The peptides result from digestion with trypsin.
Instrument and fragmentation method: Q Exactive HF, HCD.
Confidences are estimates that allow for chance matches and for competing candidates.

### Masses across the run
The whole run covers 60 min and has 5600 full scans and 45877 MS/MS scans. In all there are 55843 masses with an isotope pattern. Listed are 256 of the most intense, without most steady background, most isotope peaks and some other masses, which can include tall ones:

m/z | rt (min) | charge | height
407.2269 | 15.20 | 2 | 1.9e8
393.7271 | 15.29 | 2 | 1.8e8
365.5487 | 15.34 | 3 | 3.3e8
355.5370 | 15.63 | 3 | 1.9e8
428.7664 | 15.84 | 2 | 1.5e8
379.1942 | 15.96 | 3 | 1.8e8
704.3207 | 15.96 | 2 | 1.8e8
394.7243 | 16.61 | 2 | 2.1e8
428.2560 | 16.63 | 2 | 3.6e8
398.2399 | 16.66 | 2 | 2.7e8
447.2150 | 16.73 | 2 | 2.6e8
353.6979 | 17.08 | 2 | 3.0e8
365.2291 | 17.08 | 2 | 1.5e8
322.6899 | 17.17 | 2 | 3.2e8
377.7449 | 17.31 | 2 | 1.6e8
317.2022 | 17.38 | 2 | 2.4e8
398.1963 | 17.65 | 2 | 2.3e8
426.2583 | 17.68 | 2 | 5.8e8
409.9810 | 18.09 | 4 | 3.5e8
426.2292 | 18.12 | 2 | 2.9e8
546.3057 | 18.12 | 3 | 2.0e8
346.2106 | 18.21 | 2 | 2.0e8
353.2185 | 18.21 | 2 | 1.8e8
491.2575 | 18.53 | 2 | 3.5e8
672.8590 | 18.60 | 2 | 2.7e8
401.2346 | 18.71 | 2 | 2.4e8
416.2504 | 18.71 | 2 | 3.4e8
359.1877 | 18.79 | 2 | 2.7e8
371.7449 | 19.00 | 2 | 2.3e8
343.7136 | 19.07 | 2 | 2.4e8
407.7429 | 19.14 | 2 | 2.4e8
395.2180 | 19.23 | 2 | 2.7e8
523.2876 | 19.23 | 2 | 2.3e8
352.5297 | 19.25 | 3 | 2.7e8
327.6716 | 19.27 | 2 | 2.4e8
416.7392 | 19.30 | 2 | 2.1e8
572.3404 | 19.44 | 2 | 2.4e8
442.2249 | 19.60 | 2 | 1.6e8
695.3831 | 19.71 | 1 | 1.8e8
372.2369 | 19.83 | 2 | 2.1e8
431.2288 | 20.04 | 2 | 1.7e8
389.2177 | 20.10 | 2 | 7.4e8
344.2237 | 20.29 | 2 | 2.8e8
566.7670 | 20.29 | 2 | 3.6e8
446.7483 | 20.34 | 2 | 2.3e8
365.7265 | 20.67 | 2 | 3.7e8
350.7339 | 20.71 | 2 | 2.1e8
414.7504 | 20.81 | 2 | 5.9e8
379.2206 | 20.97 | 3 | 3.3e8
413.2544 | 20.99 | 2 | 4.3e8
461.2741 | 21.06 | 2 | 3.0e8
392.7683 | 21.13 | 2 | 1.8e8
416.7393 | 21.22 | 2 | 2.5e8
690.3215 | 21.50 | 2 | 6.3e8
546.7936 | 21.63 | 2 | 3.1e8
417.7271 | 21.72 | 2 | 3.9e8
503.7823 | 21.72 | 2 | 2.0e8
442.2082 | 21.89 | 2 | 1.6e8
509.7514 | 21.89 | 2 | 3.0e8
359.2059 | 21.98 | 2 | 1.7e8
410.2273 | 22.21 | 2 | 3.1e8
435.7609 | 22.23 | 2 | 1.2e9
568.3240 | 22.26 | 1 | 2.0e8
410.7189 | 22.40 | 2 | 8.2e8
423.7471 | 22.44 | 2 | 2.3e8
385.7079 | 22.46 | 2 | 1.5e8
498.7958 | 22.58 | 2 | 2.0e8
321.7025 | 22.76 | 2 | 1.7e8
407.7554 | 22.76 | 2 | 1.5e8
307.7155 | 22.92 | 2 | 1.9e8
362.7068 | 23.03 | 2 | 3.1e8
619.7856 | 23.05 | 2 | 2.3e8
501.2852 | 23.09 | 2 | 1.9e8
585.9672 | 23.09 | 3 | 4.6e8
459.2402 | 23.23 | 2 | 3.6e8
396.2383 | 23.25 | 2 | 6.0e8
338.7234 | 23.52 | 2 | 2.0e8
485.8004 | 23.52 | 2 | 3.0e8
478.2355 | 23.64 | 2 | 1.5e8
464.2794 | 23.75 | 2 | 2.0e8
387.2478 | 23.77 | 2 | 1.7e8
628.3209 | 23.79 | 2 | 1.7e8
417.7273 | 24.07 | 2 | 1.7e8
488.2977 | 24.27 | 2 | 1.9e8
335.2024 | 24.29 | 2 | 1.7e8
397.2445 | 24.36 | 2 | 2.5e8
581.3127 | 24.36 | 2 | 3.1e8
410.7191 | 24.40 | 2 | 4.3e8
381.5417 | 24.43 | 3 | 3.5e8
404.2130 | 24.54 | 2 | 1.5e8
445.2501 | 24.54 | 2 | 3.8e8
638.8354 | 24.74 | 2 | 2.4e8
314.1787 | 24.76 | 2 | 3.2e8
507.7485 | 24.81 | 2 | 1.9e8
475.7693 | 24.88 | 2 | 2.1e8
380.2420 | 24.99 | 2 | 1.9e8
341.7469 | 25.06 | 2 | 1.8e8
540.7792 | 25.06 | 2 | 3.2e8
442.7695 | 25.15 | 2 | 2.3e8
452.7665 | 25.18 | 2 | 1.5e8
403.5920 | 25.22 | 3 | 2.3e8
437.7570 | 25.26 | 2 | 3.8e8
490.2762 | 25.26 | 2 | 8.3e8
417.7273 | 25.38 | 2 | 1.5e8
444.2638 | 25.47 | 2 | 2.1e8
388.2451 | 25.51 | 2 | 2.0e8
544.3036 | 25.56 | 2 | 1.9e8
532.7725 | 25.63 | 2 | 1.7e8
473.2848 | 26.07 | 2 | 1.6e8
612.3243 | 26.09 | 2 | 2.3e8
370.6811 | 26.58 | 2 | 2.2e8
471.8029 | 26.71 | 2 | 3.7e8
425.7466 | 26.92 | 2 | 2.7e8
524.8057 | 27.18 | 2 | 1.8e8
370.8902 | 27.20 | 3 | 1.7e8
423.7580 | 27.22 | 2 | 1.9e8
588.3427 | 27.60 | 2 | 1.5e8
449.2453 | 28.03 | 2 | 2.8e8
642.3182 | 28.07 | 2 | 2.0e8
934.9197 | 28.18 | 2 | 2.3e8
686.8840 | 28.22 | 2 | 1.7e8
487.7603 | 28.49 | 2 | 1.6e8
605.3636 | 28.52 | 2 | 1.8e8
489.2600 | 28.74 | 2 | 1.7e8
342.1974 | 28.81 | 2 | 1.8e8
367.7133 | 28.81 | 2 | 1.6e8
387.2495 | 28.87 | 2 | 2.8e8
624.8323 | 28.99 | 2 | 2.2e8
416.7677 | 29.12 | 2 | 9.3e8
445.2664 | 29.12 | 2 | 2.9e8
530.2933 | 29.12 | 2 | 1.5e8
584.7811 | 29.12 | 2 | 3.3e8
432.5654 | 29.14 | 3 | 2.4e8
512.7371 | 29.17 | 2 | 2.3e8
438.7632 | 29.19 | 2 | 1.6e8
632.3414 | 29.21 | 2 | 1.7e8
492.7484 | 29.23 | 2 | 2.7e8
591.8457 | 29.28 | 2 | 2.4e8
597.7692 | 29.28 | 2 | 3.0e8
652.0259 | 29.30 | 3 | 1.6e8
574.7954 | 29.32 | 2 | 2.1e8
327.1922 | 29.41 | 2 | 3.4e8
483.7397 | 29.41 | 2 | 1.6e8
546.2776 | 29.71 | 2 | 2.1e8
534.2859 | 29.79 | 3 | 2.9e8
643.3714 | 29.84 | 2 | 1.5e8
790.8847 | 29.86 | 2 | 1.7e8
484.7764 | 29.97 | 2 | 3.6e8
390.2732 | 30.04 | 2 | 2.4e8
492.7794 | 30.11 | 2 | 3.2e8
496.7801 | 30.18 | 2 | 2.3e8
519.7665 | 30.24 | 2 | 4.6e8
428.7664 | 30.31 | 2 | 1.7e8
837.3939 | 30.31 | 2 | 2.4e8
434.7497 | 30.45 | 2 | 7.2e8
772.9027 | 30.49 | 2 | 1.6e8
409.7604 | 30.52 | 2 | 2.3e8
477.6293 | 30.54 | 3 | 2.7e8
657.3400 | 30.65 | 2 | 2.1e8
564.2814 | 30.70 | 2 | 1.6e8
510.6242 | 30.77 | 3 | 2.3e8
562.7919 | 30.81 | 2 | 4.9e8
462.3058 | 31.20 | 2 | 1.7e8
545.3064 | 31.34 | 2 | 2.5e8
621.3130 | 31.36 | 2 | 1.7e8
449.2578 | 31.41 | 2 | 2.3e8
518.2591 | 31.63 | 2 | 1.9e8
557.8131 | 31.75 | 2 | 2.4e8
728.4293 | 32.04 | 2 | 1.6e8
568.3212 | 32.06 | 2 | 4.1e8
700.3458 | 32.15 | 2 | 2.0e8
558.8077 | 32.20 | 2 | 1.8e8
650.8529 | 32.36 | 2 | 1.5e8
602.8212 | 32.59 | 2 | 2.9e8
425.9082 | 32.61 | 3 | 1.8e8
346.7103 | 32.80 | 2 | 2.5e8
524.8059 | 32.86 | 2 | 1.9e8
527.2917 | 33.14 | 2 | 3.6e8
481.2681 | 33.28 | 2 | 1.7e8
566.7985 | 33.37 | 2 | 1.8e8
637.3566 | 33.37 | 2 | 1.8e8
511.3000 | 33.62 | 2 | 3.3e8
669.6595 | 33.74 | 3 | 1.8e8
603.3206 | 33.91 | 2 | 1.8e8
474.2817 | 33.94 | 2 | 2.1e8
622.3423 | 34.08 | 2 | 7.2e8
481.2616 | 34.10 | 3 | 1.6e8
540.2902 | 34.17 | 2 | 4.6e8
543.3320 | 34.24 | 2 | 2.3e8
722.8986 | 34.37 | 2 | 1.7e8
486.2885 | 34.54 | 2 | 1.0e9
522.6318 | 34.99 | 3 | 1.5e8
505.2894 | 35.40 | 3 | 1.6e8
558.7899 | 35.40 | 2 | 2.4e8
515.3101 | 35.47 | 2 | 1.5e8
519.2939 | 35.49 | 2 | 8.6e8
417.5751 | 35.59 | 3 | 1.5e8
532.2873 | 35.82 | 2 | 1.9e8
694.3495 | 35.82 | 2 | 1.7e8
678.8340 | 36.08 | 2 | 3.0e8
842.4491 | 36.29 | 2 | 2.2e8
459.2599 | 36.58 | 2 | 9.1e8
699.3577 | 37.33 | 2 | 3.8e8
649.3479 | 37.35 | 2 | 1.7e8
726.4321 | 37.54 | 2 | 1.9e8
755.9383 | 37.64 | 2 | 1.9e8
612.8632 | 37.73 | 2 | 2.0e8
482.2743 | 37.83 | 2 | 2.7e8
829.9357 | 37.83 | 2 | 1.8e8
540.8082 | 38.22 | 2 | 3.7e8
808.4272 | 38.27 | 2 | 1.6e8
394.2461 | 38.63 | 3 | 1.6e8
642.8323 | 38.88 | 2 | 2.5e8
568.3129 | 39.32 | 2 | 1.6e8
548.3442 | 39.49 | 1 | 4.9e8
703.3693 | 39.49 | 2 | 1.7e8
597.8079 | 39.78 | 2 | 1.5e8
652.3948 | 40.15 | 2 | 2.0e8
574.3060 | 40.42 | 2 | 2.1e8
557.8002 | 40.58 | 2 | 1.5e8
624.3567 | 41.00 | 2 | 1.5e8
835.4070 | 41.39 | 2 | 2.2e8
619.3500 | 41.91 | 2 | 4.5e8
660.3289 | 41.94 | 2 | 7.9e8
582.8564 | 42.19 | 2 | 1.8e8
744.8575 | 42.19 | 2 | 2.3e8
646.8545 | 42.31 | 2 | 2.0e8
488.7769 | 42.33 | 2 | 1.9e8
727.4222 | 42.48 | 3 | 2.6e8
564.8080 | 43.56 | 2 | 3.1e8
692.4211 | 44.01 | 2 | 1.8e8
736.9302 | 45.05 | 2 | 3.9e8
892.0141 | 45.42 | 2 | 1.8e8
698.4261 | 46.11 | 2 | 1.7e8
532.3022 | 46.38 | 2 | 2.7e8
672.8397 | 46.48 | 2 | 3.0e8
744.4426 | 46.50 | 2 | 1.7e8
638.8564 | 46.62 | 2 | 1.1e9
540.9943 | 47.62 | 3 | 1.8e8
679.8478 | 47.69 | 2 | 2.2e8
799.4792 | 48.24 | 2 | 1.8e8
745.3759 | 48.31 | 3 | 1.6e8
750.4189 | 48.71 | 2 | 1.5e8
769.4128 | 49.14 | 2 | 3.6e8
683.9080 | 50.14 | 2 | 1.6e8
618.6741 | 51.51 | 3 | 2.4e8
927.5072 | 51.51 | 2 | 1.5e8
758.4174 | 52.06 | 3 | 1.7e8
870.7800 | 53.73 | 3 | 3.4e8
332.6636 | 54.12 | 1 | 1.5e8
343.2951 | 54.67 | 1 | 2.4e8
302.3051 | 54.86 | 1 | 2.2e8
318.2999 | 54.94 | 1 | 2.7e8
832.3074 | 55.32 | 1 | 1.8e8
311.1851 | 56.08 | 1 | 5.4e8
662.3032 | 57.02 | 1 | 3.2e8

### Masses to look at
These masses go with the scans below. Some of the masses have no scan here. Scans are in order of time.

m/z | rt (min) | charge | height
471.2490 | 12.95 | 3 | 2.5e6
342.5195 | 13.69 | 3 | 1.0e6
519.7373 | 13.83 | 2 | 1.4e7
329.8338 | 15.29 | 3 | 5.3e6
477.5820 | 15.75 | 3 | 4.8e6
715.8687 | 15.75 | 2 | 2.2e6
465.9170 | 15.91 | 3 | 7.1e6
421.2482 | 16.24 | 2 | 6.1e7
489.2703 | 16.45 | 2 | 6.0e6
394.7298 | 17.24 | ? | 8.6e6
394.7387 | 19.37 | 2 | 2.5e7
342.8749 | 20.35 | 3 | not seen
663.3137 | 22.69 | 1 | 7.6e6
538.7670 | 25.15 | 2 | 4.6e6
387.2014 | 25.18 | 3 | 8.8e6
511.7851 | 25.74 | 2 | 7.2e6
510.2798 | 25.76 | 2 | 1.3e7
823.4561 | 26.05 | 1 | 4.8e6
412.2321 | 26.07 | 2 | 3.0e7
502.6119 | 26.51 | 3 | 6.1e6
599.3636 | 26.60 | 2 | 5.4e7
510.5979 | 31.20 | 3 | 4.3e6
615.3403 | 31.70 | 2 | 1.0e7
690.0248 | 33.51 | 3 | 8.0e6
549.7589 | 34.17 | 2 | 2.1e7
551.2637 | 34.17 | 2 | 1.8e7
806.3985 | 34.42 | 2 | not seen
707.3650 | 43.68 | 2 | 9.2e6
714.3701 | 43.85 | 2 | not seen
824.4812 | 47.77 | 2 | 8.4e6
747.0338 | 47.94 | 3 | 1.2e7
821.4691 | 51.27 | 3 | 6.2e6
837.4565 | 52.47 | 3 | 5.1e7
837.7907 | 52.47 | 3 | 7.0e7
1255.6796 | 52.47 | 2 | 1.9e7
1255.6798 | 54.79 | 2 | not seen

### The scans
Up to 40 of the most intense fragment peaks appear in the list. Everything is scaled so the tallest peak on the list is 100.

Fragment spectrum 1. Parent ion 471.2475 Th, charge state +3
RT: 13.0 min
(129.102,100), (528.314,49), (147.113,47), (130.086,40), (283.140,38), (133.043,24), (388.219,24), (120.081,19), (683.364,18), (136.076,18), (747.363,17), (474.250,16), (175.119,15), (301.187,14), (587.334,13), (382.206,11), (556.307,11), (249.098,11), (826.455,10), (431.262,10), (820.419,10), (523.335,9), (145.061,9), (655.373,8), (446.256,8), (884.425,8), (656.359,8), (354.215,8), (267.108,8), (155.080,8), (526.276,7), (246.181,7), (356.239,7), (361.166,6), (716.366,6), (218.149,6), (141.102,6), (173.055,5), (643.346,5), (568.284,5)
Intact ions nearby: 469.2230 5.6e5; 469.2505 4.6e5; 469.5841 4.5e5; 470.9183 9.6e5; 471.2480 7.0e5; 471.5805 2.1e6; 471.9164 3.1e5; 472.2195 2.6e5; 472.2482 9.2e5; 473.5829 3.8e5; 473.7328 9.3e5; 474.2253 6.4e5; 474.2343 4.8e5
Identified fragments:
y1+ +K	147.113
y2+ +V	246.181
y4+ +GQ	431.262
y5+ +P	528.314
b3+ +RGM[Oxidation]	361.166
b4+ +I	474.250
b5+ +L	587.334
b6+ +C[Carbamidomethyl]	747.363
b7+ +H	884.425
y1-H2O+	129.102
y1-NH3+	130.086
b5-CH4SO+	523.335
b6-CH4SO+	683.364
a4+	446.256
internal-PGQ	283.140
internal-PGQV	382.206
C(cam) immonium	133.043
Plausible peptides:
1. RGM[Oxidation]ILC[Carbamidomethyl]HPGQVK - 99%

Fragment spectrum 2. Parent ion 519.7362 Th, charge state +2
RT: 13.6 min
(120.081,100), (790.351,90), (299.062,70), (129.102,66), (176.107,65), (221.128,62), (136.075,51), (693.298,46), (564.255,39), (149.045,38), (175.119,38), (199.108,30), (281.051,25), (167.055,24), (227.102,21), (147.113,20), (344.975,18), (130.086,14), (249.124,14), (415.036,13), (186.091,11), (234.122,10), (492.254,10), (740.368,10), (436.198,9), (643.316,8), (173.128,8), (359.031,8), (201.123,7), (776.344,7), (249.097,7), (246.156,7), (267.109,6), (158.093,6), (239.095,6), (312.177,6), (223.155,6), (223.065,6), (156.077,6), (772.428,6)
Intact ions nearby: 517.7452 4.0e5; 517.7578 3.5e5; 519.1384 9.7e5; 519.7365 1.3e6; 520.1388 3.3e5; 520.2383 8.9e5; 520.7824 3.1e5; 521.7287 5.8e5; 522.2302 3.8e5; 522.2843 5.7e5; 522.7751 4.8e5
Identified fragments:
y1+ +R	175.119
y3+ +C[Carbamidomethyl]T	436.198
y4+ +Q	564.255
y5+ +E	693.298
y6+ +P	790.351
b2+ +FT	249.124
y1-NH3+	158.093
a2+	221.128
internal-TP	199.108
internal-PE	227.102
F immonium	120.081
Plausible peptides:
1. FTPEQC[Carbamidomethyl]TR - 99%

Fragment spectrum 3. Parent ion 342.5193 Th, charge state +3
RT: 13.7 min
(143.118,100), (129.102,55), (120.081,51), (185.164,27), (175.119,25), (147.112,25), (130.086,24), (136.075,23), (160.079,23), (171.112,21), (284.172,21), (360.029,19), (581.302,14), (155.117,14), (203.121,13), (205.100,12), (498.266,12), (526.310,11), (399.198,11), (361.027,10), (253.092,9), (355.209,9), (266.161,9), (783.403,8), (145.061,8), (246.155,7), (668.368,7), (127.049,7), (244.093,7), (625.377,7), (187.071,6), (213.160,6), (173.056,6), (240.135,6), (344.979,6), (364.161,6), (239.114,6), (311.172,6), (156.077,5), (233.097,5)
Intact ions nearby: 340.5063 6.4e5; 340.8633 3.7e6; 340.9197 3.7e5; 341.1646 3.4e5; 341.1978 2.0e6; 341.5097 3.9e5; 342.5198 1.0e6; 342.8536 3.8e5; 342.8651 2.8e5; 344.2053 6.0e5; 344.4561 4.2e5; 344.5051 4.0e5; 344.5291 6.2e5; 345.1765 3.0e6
Identified fragments:
y1+ +K	147.112
y2+ +H	284.172
y3+ +D	399.198
y4+ +V	498.266
y6+ +GL	668.368
y7+ +D	783.403
b2+ +AV	171.112
y1-H2O+	129.102
y1-NH3+	130.086
y2-H2O+	266.161
a2+	143.118
internal-ADG	244.093
Plausible peptides:
1. AVADGLVDHK with an M+1 precursor - 90%
2. IVMTPEHAK - 5%
Another sequence also explains some of the peaks.

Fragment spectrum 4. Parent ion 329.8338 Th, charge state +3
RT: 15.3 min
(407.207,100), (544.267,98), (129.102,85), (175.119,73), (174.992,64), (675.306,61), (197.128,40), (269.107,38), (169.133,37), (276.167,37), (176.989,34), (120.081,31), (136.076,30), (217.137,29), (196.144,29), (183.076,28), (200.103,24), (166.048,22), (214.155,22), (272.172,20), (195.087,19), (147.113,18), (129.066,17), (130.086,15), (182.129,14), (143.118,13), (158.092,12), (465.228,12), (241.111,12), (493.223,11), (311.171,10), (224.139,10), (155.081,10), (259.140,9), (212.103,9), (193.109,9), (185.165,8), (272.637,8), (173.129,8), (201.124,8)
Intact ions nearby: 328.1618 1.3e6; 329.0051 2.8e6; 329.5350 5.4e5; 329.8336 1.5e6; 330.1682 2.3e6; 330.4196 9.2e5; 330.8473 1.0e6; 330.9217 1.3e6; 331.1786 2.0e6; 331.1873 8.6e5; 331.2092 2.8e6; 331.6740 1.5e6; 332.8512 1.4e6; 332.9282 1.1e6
Identified fragments:
y1+ +R	175.119
y2+ +T	276.167
y3+ +M	407.207
y4+ +H	544.267
y4++	272.637
y5+ +M	675.306
b2+ +AQ	200.103
y1-NH3+	158.092
y2-NH3+	259.140
b2-NH3+	183.076
Plausible peptides:
1. AQIMHMTR - 99%

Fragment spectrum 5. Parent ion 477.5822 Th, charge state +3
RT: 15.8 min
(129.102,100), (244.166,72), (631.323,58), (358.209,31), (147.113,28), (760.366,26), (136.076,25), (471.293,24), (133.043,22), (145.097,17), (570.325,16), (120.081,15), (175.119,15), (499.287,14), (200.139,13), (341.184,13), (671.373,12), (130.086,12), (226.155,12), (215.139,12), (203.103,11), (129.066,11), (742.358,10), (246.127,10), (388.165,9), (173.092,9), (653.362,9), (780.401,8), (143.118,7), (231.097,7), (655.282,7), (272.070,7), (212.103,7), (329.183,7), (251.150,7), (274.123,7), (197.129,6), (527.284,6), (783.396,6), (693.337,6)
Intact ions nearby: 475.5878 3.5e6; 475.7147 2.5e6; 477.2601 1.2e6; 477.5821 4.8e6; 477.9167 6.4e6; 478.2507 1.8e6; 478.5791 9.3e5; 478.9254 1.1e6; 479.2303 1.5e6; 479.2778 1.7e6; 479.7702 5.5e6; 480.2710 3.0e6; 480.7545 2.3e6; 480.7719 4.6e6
Identified fragments:
y1+ +K	147.113
y2+ +P	244.166
y3+ +N	358.209
y4+ +I	471.293
y5+ +C[Carbamidomethyl]	631.323
y6+ +E	760.366
b2+ +AK	200.139
b3+ +E	329.183
b5+ +LG	499.287
b6+ +A	570.325
b7+ +T	671.373
y1-H2O+	129.102
y1-NH3+	130.086
y2-H2O+	226.155
y3-NH3+	341.184
y6-H2O+	742.358
b7-H2O+	653.362
b8-NH3+	783.396
internal-GA	129.066
internal-AT-CO	145.097
internal-AT	173.092
internal-TE-CO	203.103
internal-NP	212.103
internal-TE	231.097
internal-C[Carbamidomethyl]I-CO	246.127
internal-C[Carbamidomethyl]I	274.123
internal-C[Carbamidomethyl]IN	388.165
C(cam) immonium	133.043
Plausible peptides:
1. AKELGATEC[Carbamidomethyl]INPK - 99%

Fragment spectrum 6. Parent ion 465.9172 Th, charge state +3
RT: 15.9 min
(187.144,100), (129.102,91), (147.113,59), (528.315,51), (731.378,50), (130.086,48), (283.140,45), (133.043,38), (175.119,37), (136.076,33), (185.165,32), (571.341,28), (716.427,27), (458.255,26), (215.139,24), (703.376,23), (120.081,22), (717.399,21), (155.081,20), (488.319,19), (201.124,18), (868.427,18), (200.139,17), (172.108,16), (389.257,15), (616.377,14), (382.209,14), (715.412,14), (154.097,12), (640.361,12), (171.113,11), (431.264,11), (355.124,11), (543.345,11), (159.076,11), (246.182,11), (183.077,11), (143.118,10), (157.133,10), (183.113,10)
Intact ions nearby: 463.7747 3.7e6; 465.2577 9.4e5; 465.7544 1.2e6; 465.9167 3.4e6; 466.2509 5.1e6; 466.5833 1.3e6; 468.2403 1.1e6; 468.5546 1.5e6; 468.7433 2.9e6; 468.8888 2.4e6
Against scan 1, the neutral mass is about 15.99 Da lighter. The peaks in common include scan 1's y1+, y2+, y4+ and y5+. Moved by the same mass: scan 1's b4+ to 458.255, b5+ to 571.341, b6+ to 731.378, b7+ to 868.427.
Identified fragments:
y1+ +K	147.113
y2+ +V	246.182
y4+ +GQ	431.264
y5+ +P	528.315
b4+	458.255
b5+ +L	571.341
b6+ +C[Carbamidomethyl]	731.378
b7+ +H	868.427
y1-H2O+	129.102
y1-NH3+	130.086
a5+	543.345
a6+	703.376
internal-PGQ	283.140
internal-PGQV	382.209
C(cam) immonium	133.043
Plausible peptides:
1. RGMILC[Carbamidomethyl]HPGQVK - 99%

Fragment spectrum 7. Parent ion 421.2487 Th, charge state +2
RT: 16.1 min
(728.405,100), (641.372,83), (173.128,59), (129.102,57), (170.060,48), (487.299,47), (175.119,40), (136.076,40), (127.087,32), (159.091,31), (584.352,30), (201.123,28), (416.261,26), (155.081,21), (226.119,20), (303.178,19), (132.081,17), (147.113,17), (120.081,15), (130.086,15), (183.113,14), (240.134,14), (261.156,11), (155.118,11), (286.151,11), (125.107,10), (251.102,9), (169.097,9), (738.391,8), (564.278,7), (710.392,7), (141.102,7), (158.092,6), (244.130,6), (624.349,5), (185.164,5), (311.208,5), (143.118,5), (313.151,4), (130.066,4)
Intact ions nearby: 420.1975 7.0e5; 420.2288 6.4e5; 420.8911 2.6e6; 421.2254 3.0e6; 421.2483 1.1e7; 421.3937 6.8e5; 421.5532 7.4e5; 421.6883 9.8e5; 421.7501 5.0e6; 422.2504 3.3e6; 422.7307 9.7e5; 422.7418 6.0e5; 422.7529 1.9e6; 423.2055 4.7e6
Identified fragments:
y1+ +R	175.119
y2+ +Q	303.178
y3+ +I	416.261
y4+ +A	487.299
y5+ +P	584.352
y6+ +G	641.372
y7+ +S	728.405
b2+ +LS	201.123
y1-NH3+	158.092
y2-NH3+	286.151
y6-NH3+	624.349
y7-H2O+	710.392
b2-H2O+	183.113
b3-H2O+	240.134
a2+	173.128
internal-GP-CO	127.087
internal-PA-CO	141.102
internal-GP	155.081
internal-PA	169.097
internal-GPA	226.119
internal-SGPA	313.151
Plausible peptides:
1. LSGPAIQR - 99%

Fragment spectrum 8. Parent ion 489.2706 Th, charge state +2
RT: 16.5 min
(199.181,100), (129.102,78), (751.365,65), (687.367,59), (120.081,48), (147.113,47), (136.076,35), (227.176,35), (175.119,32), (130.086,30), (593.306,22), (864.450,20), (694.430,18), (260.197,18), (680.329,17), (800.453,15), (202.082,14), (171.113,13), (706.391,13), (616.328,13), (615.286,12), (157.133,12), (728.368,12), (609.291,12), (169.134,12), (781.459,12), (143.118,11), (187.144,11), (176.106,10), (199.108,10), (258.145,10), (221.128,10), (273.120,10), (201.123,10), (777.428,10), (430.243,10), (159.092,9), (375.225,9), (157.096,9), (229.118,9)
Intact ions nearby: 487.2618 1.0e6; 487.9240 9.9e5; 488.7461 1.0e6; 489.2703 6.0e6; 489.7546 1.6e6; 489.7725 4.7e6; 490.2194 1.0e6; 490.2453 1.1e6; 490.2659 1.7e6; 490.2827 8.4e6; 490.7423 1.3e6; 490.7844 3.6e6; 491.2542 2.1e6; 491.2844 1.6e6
Identified fragments:
y1+ +K	147.113
y3+ +VE	375.225
y5+ +SM[Oxidation]	609.291
y6+ +A	680.329
y7+ +A	751.365
y8+ +L	864.450
b2+ +IL	227.176
y1-H2O+	129.102
y1-NH3+	130.086
y2-H2O+	258.145
y6-CH4SO+	616.328
y7-CH4SO+	687.367
y8-CH4SO+	800.453
a2+	199.181
Plausible peptides:
1. ILAASM[Oxidation]VEK - 99%

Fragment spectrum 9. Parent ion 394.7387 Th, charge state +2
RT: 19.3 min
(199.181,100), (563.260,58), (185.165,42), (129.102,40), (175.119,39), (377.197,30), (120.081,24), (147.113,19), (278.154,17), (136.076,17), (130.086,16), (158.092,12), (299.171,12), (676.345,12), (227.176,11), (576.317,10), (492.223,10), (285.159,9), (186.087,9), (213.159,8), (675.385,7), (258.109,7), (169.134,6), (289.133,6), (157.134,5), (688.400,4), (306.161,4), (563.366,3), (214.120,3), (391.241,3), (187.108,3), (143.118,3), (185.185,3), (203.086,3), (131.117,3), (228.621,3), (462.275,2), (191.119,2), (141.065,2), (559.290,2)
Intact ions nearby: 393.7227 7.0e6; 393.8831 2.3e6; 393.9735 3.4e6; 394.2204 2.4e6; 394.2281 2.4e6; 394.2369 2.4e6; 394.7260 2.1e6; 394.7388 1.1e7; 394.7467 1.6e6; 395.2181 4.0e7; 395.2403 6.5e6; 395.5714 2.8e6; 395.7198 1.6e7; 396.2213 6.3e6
Identified fragments:
y1+ +K	147.113
y2+ +M	278.154
y3+ +I	391.241
y4+ +A	462.275
y5+ +N	576.317
y6+ +V	675.385
b2+ +IV	213.159
y1-H2O+	129.102
y1-NH3+	130.086
y5-NH3+	559.290
a2+	185.165
internal-NAI	299.171
Plausible peptides:
1. IVNAIMK - 99%

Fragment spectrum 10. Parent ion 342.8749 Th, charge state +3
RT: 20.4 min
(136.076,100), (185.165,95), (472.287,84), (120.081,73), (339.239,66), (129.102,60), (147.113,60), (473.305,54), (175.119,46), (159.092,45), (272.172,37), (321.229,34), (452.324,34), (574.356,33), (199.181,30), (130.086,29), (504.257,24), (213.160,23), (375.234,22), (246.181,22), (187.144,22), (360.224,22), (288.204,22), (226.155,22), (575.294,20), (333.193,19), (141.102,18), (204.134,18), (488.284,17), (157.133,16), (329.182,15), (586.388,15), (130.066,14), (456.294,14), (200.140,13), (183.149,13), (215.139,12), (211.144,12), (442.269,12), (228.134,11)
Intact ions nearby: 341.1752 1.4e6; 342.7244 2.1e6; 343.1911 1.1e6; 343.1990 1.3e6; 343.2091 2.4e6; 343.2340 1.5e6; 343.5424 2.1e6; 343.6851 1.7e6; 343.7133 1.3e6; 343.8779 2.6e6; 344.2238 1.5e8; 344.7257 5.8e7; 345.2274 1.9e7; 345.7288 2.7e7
Identified fragments:
y1+ +K	147.113
y2+ +W	333.193
y4+ +GN	504.257
y5+ +A	575.294
b2+ +KP	226.155
b3+ +I	339.239
b4+ +I	452.324
y1-H2O+	129.102
y1-NH3+	130.086
b3-H2O+	321.229
W immonium	159.092
Plausible peptides:
1. KPIIAGNWK - 99%

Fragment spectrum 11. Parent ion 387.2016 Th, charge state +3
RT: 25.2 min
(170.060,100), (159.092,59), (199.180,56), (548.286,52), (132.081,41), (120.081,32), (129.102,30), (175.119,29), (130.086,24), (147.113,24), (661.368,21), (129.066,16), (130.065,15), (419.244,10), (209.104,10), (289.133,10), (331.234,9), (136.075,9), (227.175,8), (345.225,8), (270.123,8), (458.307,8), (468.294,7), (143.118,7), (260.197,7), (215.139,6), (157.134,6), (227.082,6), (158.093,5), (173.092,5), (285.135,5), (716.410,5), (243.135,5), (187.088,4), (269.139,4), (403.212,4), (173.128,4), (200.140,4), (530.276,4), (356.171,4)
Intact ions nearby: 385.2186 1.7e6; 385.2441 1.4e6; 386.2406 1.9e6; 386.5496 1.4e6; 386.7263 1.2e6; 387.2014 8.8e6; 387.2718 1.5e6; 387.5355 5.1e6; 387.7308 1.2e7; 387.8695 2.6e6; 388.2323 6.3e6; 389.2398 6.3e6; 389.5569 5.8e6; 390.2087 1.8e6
Identified fragments: -
Plausible peptides: no reliable match

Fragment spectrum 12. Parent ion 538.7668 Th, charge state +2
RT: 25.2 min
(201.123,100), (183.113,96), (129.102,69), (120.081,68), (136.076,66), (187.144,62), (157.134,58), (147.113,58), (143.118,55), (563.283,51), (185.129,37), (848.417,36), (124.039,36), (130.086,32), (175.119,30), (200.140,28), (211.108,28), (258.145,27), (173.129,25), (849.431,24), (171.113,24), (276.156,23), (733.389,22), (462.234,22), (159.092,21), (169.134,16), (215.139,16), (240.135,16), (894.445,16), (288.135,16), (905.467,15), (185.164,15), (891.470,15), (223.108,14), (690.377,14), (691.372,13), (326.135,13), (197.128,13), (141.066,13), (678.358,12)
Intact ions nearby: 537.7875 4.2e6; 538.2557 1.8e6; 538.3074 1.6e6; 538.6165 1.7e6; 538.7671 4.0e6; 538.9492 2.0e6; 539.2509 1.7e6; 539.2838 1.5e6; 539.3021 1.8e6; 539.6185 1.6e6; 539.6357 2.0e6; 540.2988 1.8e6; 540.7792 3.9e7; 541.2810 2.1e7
Identified fragments:
y1+ +K	147.113
y2+ +E	276.156
y3+ +W	462.234
y4+ +T	563.283
y6+ +GI	733.389
y7+ +D	848.417
y1-H2O+	129.102
y1-NH3+	130.086
y2-H2O+	258.145
b2-H2O+	211.108
b3-H2O+	326.135
a2+	201.123
W immonium	159.092
Plausible peptides:
1. EVDGITWEK - 99%

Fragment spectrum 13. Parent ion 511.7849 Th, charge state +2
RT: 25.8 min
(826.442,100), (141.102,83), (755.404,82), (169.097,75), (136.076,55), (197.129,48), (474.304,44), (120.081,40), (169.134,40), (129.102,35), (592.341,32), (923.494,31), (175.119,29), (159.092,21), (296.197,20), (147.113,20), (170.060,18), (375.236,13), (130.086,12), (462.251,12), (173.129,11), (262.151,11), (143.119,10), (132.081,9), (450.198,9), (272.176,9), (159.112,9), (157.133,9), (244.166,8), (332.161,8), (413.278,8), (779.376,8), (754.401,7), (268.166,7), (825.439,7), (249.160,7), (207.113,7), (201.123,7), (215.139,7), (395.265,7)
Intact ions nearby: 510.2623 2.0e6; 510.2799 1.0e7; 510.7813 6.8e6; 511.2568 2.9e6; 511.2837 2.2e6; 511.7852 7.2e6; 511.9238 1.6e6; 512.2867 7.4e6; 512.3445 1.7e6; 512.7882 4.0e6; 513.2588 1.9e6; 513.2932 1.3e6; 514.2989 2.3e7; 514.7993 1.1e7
Identified fragments:
y1+ +R	175.119
y2+ +S	262.151
y3+ +L	375.236
y4+ +V	474.304
b2+ +VP	197.129
b3+ +A	268.166
a2+	169.134
internal-PAY	332.161
Y immonium	136.076
Plausible peptides:
1. VPAYDVLSR with an M+3 precursor - 90%

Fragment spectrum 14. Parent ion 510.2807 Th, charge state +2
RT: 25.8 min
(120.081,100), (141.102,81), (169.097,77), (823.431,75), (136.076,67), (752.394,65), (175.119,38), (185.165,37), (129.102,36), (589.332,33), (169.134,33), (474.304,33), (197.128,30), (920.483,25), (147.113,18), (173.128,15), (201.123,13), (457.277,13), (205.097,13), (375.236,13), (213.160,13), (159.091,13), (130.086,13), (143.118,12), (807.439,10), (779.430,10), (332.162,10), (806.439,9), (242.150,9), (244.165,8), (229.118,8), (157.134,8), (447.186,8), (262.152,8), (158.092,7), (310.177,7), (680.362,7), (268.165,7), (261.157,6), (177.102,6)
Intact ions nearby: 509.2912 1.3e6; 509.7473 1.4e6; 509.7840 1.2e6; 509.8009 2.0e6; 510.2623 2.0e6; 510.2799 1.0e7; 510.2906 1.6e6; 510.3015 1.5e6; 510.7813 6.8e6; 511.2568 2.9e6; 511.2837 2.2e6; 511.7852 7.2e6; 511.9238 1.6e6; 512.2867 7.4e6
Identified fragments:
y1+ +R	175.119
y2+ +S	262.152
y3+ +L	375.236
y4+ +V	474.304
y5+ +D	589.332
y6+ +Y	752.394
y7+ +A	823.431
y8+ +P	920.483
b2+ +VP	197.128
b3+ +A	268.165
y1-NH3+	158.092
y4-NH3+	457.277
a2+	169.134
internal-PA-CO	141.102
internal-PA	169.097
internal-LS-CO	173.128
internal-VL-CO	185.165
internal-LS	201.123
internal-VL	213.160
internal-PAY	332.162
internal-PAYD	447.186
Y immonium	136.076
Plausible peptides:
1. VPAYDVLSR - 99%

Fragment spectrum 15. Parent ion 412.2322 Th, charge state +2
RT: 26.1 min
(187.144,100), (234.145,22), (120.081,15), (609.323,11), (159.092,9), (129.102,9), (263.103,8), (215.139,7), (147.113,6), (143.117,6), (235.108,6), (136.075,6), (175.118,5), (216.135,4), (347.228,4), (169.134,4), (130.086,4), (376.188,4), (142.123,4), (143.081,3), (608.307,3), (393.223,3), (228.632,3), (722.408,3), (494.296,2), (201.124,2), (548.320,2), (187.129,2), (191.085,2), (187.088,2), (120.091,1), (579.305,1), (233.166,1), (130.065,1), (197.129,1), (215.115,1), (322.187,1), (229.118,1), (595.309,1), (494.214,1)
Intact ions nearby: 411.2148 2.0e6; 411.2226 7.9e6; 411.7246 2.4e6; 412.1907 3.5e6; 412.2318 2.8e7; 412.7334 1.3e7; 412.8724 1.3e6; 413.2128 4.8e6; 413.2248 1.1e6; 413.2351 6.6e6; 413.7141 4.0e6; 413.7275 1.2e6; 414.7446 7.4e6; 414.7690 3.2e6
Identified fragments:
y1+ +K	147.113
y2+ +S	234.145
y3+ +I	347.228
y4+ +F	494.296
y5+ +D	609.323
y6+ +L	722.408
b2+ +TL	215.139
y1-H2O+	129.102
y1-NH3+	130.086
y2-H2O+	216.135
b2-H2O+	197.129
a2+	187.144
internal-IS	201.124
internal-LD	229.118
internal-DF-CO	235.108
internal-DF	263.103
internal-LDF	376.188
F immonium	120.081
Plausible peptides:
1. TLDFISK - 99%

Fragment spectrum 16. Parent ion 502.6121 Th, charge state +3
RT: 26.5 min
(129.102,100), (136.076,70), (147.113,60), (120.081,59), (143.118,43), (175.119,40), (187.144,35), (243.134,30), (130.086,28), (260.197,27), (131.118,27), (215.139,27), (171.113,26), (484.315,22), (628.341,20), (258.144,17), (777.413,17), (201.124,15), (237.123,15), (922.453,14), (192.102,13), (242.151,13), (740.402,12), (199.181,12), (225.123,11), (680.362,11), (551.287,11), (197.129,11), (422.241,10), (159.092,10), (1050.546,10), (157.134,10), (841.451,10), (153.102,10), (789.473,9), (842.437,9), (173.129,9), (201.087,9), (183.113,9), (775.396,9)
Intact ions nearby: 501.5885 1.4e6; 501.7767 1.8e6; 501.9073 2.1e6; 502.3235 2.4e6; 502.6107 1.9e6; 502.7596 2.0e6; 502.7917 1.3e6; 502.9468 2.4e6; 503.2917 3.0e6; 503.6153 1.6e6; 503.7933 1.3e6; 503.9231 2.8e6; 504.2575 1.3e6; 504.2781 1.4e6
Identified fragments:
y1+ +K	147.113
y3+ +FQ	422.241
y4+ +E	551.287
y7+ +EEL	922.453
y8+ +K	1050.546
b2+ +LQ	242.151
b11++	680.362
y1-H2O+	129.102
y1-NH3+	130.086
y2-NH3+	258.144
y6-H2O+	775.396
b2-NH3+	225.123
F immonium	120.081
Plausible peptides:
1. LQTLKEELEFQK - 99%

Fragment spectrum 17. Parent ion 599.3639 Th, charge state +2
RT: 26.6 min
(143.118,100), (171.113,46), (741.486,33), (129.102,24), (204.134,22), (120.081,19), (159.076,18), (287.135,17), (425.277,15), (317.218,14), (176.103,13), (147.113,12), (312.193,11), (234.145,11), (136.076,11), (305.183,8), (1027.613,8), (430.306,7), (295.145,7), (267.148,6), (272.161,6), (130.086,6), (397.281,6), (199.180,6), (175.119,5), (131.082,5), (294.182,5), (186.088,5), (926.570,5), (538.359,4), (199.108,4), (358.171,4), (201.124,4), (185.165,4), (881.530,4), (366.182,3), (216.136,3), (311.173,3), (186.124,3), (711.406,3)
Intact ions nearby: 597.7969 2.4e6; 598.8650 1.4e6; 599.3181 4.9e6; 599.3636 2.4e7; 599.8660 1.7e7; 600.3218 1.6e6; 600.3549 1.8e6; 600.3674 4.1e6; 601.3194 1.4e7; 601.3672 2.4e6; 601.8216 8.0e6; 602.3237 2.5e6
Identified fragments:
y1+ +K	147.113
y2+ +G	204.134
y3+ +I	317.218
y4+ +I	430.306
y7+ +PTL	741.486
y9+ +GQ	926.570
y10+ +T	1027.613
b2+ +AV	171.113
b3+ +T	272.161
y1-H2O+	129.102
y1-NH3+	130.086
y2-H2O+	186.124
b4-H2O+	311.173
a2+	143.118
internal-TG-CO	131.082
internal-TG	159.076
internal-GQ	186.088
internal-PT	199.108
internal-VT	201.124
internal-TGQ	287.135
internal-PTL-H2O	294.182
internal-PTL	312.193
internal-LIIG	397.281
internal-PTLI	425.277
internal-PTLII	538.359
Plausible peptides:
1. AVTGQPTLIIGK - 99%

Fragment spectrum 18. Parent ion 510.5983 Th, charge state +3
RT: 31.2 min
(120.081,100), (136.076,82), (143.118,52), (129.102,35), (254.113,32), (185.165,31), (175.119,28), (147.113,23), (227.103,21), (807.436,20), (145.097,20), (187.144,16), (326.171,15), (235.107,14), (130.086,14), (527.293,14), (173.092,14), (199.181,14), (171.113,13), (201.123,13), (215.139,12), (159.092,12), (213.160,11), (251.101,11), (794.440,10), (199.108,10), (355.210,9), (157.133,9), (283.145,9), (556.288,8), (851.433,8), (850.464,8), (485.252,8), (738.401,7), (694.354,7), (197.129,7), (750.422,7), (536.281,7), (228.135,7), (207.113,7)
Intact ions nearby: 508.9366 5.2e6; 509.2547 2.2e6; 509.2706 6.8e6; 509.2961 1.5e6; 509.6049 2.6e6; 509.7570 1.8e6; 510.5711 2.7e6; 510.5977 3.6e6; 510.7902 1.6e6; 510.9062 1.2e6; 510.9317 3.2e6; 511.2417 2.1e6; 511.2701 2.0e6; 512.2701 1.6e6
Identified fragments:
y1+ +K	147.113
y3+ +HA	355.210
y5+ +AT	527.293
b2+ +AT	173.092
y1-H2O+	129.102
y1-NH3+	130.086
y2-NH3+	201.123
a2+	145.097
internal-PEV	326.171
F immonium	120.081
Plausible peptides:
1. ATPEVINFMATHAK - 90%

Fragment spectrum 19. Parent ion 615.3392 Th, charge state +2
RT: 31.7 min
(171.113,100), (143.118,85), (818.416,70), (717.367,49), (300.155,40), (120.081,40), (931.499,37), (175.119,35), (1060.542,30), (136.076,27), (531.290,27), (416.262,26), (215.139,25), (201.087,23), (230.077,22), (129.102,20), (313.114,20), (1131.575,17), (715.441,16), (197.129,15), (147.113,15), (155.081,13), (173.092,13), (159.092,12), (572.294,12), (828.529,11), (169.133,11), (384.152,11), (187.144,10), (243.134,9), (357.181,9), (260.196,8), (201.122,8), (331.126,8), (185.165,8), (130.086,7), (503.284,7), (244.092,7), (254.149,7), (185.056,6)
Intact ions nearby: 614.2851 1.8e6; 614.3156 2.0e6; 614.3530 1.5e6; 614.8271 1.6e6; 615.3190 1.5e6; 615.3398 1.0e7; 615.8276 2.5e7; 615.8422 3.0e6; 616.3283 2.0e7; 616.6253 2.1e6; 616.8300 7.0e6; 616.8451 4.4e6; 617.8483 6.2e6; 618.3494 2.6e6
Identified fragments:
y1+ +K	147.113
y2+ +L	260.196
y4+ +NE	503.284
y6+ +VL	715.441
y7+ +I	828.529
b2+ +DN	230.077
b3+ +T	331.126
y1-H2O+	129.102
y1-NH3+	130.086
b3-H2O+	313.114
b4-H2O+	384.152
Plausible peptides:
1. DNTAIVLNELK - 90%

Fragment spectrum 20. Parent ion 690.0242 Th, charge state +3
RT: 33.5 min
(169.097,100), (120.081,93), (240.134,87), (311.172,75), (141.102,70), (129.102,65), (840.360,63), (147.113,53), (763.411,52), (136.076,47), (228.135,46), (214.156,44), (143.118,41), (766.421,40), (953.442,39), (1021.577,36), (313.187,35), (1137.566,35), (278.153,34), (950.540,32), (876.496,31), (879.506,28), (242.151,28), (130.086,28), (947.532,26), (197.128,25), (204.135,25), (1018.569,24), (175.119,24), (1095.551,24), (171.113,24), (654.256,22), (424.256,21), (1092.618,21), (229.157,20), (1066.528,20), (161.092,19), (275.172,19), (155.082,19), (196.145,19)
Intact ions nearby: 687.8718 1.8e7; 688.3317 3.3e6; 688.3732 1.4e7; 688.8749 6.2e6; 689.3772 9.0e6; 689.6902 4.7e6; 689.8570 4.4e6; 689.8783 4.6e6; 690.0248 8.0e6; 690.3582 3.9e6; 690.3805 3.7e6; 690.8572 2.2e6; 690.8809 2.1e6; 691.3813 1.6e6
Identified fragments:
y1+ +K	147.113
y2+ +M	278.153
y5+ +C[Carbamidomethyl]TD	654.256
y7+ +SV	840.360
y8+ +I	953.442
y9+ +L	1066.528
y10+ +A	1137.566
y1-H2O+	129.102
y1-NH3+	130.086
Plausible peptides:
1. GTLSAEKQ[Deamidated]LALISVC[Carbamidomethyl]TDMK with an M+2 precursor - 80%
2. GTLSAEKQLALISVC[Carbamidomethyl]TDMK with an M+3 precursor - 5%
The 1 Da shift has two readings: isotope or deamidation.

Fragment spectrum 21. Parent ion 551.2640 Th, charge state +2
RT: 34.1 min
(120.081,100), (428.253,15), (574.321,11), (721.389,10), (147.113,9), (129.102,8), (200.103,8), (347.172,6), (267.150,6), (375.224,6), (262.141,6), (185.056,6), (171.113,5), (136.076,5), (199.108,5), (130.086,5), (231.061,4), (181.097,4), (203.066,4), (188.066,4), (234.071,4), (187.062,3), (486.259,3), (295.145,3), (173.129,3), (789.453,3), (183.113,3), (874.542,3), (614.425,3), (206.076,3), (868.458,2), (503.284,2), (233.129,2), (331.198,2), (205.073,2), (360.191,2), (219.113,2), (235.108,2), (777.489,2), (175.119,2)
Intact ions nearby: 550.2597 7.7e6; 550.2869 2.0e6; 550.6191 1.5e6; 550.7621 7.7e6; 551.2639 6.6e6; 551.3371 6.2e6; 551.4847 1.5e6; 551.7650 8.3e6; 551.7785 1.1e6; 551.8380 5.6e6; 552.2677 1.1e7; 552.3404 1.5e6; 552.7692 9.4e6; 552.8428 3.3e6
Identified fragments:
y1+ +K	147.113
y2+ +D	262.141
y3+ +L	375.224
y4+ +Q	503.284
y5+ +A	574.321
y6+ +F	721.389
y7+ +F	868.458
b2+ +DD	231.061
y1-H2O+	129.102
y1-NH3+	130.086
y4-NH3+	486.259
a2+	203.066
internal-AQ	200.103
internal-FA	219.113
internal-FF-CO	267.150
internal-FF	295.145
internal-FAQ	347.172
F immonium	120.081
Plausible peptides:
1. DDFFAQLDK with an M+3 precursor - 99%

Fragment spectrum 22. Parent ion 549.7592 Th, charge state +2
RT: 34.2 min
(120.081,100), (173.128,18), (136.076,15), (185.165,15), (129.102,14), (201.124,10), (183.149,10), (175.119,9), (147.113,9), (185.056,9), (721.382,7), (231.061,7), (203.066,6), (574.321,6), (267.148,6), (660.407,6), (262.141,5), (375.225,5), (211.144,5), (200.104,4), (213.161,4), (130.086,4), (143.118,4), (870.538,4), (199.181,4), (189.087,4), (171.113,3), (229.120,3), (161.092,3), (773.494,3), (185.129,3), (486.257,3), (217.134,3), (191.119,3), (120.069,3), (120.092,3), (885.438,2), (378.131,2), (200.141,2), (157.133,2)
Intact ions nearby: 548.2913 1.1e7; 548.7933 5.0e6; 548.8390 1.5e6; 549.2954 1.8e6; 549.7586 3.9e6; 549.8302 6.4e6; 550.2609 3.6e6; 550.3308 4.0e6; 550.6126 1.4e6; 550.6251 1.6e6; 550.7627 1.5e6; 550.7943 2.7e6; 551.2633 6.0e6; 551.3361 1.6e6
Identified fragments:
y1+ +K	147.113
y2+ +D	262.141
y3+ +L	375.225
y5+ +AQ	574.321
b2+ +DD	231.061
b3+ +F	378.131
y1-H2O+	129.102
y1-NH3+	130.086
y4-NH3+	486.257
a2+	203.066
internal-AQ	200.104
internal-LD-CO	201.124
internal-LD	229.120
F immonium	120.081
Plausible peptides:
1. DDFFAQLDK - 99%

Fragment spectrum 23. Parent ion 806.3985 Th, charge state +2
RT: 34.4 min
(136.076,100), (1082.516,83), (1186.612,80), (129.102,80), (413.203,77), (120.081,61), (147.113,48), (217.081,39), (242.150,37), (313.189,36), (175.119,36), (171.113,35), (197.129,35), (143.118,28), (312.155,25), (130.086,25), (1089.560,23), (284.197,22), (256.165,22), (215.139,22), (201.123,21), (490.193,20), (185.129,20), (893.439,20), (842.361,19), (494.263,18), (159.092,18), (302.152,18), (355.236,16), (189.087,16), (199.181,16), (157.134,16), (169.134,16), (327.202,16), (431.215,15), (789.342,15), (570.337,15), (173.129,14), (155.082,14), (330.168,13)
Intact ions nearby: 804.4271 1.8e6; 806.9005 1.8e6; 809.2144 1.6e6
Identified fragments:
y1+ +K	147.113
y4+ +EAF	494.263
y9+	1082.516
b2+ +DT	217.081
b3+ +L	330.168
b4+ +T	431.215
y1-H2O+	129.102
y1-NH3+	130.086
b3-H2O+	312.155
b4-H2O+	413.203
a2+	189.087
internal-VP-CO	169.134
internal-TV-CO	173.129
internal-VP	197.129
internal-TV	201.123
internal-TL	215.139
internal-PYND	490.193
F immonium	120.081
Y immonium	136.076
Plausible peptides:
1. DTLTVPYNDVEAFK - 90%

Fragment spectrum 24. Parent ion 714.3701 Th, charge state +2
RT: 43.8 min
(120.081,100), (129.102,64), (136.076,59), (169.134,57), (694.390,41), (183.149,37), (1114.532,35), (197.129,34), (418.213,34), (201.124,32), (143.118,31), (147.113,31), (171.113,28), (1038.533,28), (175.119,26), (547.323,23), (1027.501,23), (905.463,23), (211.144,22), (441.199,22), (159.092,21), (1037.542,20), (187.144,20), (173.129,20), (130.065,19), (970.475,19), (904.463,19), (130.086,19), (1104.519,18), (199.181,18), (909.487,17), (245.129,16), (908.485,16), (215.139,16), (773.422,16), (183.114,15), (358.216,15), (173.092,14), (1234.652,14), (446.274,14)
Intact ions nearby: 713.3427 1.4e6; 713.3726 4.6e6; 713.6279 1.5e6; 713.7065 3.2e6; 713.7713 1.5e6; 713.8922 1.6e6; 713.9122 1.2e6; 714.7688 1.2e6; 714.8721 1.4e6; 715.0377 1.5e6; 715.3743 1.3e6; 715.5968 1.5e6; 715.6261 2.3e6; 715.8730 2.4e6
Identified fragments:
y1+ +K	147.113
y3+ +PC[Propionamide]	418.213
y9+	1104.519
b2+ +LP	211.144
y1-H2O+	129.102
y1-NH3+	130.086
a2+	183.149
F immonium	120.081
Plausible peptides:
1. LPLGFTFSFPC[Propionamide]K - 35%

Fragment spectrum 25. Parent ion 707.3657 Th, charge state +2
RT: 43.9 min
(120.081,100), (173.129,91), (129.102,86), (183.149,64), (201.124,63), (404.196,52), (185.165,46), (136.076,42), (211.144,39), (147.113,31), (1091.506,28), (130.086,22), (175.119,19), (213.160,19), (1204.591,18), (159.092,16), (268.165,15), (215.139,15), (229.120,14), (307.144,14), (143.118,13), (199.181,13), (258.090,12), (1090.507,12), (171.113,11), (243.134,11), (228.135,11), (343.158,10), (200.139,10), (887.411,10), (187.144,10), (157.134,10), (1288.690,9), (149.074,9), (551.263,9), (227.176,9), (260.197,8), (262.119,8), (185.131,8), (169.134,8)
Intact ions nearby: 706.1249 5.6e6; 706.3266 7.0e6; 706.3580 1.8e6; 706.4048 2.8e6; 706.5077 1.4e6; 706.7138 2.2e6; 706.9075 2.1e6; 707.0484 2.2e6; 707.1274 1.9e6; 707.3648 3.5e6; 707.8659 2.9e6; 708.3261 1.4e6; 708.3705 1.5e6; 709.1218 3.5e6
Identified fragments:
y1+ +K	147.113
y2+ +C[Carbamidomethyl]	307.144
y3+ +P	404.196
y4+ +F	551.263
y9+	1090.507
b2+ +LP	211.144
y1-H2O+	129.102
y1-NH3+	130.086
a2+	183.149
internal-PLG	268.165
F immonium	120.081
Plausible peptides:
1. LPLGFTFSFPC[Carbamidomethyl]K - 99%

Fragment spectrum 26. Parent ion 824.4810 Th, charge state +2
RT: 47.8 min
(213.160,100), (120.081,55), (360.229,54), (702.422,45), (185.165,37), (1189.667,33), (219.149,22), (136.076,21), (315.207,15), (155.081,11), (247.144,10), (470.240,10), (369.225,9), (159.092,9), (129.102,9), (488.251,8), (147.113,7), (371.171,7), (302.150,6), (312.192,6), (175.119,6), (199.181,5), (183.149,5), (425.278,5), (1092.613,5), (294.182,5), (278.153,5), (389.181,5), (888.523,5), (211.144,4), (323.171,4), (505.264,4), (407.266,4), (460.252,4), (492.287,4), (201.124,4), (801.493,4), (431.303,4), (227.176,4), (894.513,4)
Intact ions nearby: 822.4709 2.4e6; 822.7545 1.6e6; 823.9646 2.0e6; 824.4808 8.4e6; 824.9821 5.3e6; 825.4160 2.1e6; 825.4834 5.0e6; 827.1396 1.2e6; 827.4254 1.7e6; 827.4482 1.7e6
Identified fragments:
y1+ +K	147.113
y2+ +M	278.153
y4+ +TI	492.287
y6+ +PL	702.422
y7+ +V	801.493
y8+ +S	888.523
y10+ +GF	1092.613
y11+ +P	1189.667
b2+ +IV	213.160
b3+ +F	360.229
y1-H2O+	129.102
a2+	185.165
internal-PG	155.081
internal-PL-CO	183.149
internal-PL	211.144
internal-VF-CO	219.149
internal-VF	247.144
internal-PLT-H2O	294.182
internal-PGF	302.150
internal-PLT	312.192
internal-PGFS	389.181
internal-PLTI	425.278
internal-PGFSV	488.251
F immonium	120.081
Plausible peptides:
1. IVFVPGFSVPLTIMK - 99%

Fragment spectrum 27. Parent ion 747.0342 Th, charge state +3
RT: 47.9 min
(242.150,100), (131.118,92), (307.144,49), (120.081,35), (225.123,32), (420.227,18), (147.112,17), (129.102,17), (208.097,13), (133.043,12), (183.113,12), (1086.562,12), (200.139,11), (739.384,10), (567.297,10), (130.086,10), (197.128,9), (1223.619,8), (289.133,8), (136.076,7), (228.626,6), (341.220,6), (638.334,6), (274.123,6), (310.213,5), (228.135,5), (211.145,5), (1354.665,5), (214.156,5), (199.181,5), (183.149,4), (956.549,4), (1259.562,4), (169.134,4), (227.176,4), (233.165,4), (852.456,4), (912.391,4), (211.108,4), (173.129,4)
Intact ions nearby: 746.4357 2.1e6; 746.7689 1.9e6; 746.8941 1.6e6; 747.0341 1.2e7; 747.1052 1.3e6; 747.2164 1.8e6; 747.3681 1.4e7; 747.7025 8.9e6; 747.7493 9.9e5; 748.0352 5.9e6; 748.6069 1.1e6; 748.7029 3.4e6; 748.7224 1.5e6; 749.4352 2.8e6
Identified fragments:
y1+ +K	147.112
y2+ +C[Carbamidomethyl]	307.144
y3+ +L	420.227
y4+ +F	567.297
y5+ +A	638.334
y6+ +T	739.384
y7+ +I	852.456
y9+ +SF	1086.562
y10+ +H	1223.619
y11+ +M	1354.665
b2+ +LQ	242.150
b3+ +V	341.220
y1-H2O+	129.102
y1-NH3+	130.086
y2-H2O+	289.133
b2-NH3+	225.123
a2+	214.156
internal-QV-CO	200.139
internal-QV	228.135
internal-LC[Carbamidomethyl]	274.123
F immonium	120.081
C(cam) immonium	133.043
Plausible peptides:
1. LQVGDDSGLMHSFITAFLC[Carbamidomethyl]K - 99%

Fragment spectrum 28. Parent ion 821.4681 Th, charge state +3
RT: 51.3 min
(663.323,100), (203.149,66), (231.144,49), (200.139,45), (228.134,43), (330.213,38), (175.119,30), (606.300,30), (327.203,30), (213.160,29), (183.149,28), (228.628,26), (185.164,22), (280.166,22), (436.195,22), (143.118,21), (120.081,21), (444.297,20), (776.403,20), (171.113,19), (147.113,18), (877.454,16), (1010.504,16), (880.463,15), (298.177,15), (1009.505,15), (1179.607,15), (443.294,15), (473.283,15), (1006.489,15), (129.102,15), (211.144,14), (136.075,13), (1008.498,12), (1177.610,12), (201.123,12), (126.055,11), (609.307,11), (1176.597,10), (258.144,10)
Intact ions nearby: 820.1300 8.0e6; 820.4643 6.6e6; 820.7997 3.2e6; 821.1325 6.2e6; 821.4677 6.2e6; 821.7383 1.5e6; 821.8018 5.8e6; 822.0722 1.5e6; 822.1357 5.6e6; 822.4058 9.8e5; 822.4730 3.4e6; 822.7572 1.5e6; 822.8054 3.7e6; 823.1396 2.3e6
Identified fragments: -
Plausible peptides: unassigned

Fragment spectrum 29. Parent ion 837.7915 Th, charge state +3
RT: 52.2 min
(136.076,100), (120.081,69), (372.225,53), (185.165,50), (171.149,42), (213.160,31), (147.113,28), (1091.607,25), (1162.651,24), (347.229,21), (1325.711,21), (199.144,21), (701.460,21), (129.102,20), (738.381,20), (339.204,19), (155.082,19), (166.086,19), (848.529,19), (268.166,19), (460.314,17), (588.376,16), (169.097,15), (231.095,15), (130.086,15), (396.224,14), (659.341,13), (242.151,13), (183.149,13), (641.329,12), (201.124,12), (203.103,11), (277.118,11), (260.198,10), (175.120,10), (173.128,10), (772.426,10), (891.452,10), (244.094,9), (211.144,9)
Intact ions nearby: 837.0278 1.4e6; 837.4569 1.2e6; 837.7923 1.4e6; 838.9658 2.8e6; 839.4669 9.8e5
Identified fragments:
y1+ +K	147.113
y2+ +I	260.198
y3+ +S	347.229
y4+ +L	460.314
y5+ +Q	588.376
y6+ +L	701.460
y7+ +F	848.529
y9+ +DQ	1091.607
y10+ +A	1162.651
y11+ +Y	1325.711
b2+ +VL	213.160
y1-H2O+	129.102
y1-NH3+	130.086
b6-H2O+	659.341
b7-H2O+	772.426
a2+	185.165
internal-GP	155.082
internal-LS-CO	173.128
internal-PL-CO	183.149
internal-LS	201.124
internal-TT	203.103
internal-PL	211.144
internal-LQ	242.151
internal-DQ	244.094
internal-IGP	268.166
internal-PLQ	339.204
internal-GPLQ	396.224
F immonium	120.081
Y immonium	136.076
Plausible peptides:
1. VLFDTTIGPLQYADQFLQLSIK with an M+1 precursor - 99%

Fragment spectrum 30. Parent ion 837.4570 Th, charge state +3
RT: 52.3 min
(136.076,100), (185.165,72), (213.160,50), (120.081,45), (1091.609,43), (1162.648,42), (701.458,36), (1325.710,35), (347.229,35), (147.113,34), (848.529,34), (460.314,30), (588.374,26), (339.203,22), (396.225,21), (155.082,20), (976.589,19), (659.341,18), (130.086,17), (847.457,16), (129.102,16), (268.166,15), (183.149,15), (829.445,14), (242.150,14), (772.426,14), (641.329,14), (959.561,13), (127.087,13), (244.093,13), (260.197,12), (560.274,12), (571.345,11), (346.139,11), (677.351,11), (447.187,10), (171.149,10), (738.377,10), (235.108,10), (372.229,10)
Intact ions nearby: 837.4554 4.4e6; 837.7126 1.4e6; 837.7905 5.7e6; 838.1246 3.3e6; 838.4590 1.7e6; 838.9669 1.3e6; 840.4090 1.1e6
Identified fragments:
y1+ +K	147.113
y2+ +I	260.197
y3+ +S	347.229
y4+ +L	460.314
y5+ +Q	588.374
y6+ +L	701.458
y7+ +F	848.529
y8+ +Q	976.589
y9+ +D	1091.609
y10+ +A	1162.648
y11+ +Y	1325.710
b2+ +VL	213.160
b6+	677.351
b8+ +IG	847.457
y1-H2O+	129.102
y1-NH3+	130.086
y5-NH3+	571.345
y8-NH3+	959.561
b6-H2O+	659.341
b7-H2O+	772.426
b8-H2O+	829.445
a2+	185.165
internal-GP-CO	127.087
internal-GP	155.082
internal-YA	235.108
internal-LQ	242.150
internal-DQ	244.093
internal-IGP	268.166
internal-PLQ	339.203
internal-GPLQ	396.225
F immonium	120.081
Y immonium	136.076
Plausible peptides:
1. VLFDTTIGPLQYADQFLQLSIK - 99%

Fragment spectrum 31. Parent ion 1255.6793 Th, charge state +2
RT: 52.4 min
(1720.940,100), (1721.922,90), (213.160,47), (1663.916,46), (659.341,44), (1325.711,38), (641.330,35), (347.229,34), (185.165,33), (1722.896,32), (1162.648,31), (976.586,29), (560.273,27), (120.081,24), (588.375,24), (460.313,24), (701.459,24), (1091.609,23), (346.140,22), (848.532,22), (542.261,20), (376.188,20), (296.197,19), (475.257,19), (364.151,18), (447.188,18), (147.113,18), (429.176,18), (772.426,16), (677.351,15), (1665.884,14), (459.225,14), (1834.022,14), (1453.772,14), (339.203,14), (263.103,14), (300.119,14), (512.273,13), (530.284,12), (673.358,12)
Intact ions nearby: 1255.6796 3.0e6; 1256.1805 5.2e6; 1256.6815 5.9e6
Same neutral mass as scan 30, in a different charge state and at about the same time. Shared peaks include that scan's y4+, y5+, y6+, y7+, y8+, y9+, y10+ and y11+.
Identified fragments:
y1+ +K	147.113
y3+ +SI	347.229
y4+ +L	460.313
y5+ +Q	588.375
y6+ +L	701.459
y7+ +F	848.532
y8+ +Q	976.586
y9+ +D	1091.609
y10+ +A	1162.648
y11+ +Y	1325.711
y12+ +Q	1453.772
y14+ +PL	1663.916
y15+ +G	1720.940
y16+ +I	1834.022
b2+ +VL	213.160
b4+ +FD	475.257
b6+ +TT	677.351
b6-H2O+	659.341
b7-H2O+	772.426
a2+	185.165
internal-FD	263.103
internal-PLQ	339.203
internal-FDT-H2O	346.140
internal-FDT	364.151
internal-LFD	376.188
F immonium	120.081
Plausible peptides:
1. VLFDTTIGPLQYADQFLQLSIK - 99%

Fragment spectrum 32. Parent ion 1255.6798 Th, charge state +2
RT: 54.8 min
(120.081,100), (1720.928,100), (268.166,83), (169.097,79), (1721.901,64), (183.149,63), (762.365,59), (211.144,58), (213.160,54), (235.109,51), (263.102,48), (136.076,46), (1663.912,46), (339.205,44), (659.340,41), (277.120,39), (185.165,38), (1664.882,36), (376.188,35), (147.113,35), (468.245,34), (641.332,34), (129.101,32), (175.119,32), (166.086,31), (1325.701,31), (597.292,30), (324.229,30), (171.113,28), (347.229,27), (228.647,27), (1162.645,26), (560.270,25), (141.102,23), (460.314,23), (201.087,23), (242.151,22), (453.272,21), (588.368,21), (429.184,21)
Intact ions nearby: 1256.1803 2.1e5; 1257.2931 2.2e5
Same precursor as scan 31, but 2 min later. Recurring here: that scan's y1+, y3+, y4+, y5+, y10+, y11+, y14+ and y15+.
Identified fragments:
y1+ +K	147.113
y3+ +SI	347.229
y4+ +L	460.314
y5+ +Q	588.368
y10+	1162.645
y11+ +Y	1325.701
y14+ +PLQ	1663.912
y15+ +G	1720.928
b2+ +VL	213.160
y1-H2O+	129.101
b6-H2O+	659.340
a2+	185.165
internal-IGP	268.166
internal-PLQ	339.205
internal-LFD	376.188
F immonium	120.081
Y immonium	136.076
Plausible peptides:
1. VLFDTTIGPLQYADQFLQLSIK - 90%

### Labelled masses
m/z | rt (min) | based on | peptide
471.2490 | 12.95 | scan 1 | RGM[Oxidation]ILC[Carbamidomethyl]HPGQVK
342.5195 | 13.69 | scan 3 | AVADGLVDHK with an M+1 precursor
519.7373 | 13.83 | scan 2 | FTPEQC[Carbamidomethyl]TR
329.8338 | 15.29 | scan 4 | AQIMHMTR
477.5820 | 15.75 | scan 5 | AKELGATEC[Carbamidomethyl]INPK
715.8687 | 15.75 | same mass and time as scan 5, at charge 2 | AKELGATEC[Carbamidomethyl]INPK
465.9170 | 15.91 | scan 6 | RGMILC[Carbamidomethyl]HPGQVK
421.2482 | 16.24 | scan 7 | LSGPAIQR
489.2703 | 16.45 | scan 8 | ILAASM[Oxidation]VEK
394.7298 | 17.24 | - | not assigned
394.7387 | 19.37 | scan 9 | IVNAIMK
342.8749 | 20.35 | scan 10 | KPIIAGNWK
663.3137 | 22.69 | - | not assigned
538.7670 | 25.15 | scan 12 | EVDGITWEK
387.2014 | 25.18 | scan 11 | not assigned
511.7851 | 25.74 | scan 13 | VPAYDVLSR with an M+3 precursor
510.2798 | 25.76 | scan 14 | VPAYDVLSR
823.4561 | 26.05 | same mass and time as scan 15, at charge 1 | TLDFISK
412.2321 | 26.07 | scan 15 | TLDFISK
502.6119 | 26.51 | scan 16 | LQTLKEELEFQK
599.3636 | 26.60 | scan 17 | AVTGQPTLIIGK
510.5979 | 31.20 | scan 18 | ATPEVINFMATHAK
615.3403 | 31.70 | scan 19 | DNTAIVLNELK
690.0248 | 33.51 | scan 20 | GTLSAEKQ[Deamidated]LALISVC[Carbamidomethyl]TDMK with an M+2 precursor (uncertain)
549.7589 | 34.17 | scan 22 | DDFFAQLDK
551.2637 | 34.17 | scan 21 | DDFFAQLDK with an M+3 precursor
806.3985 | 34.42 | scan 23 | DTLTVPYNDVEAFK
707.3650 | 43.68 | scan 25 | LPLGFTFSFPC[Carbamidomethyl]K
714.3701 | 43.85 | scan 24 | LPLGFTFSFPC[Propionamide]K (only a guess)
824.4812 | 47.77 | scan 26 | IVFVPGFSVPLTIMK
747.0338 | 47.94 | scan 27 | LQVGDDSGLMHSFITAFLC[Carbamidomethyl]K
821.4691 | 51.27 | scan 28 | not assigned
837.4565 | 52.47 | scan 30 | VLFDTTIGPLQYADQFLQLSIK
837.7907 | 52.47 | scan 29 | VLFDTTIGPLQYADQFLQLSIK with an M+1 precursor
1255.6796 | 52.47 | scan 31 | VLFDTTIGPLQYADQFLQLSIK
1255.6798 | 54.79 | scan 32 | VLFDTTIGPLQYADQFLQLSIK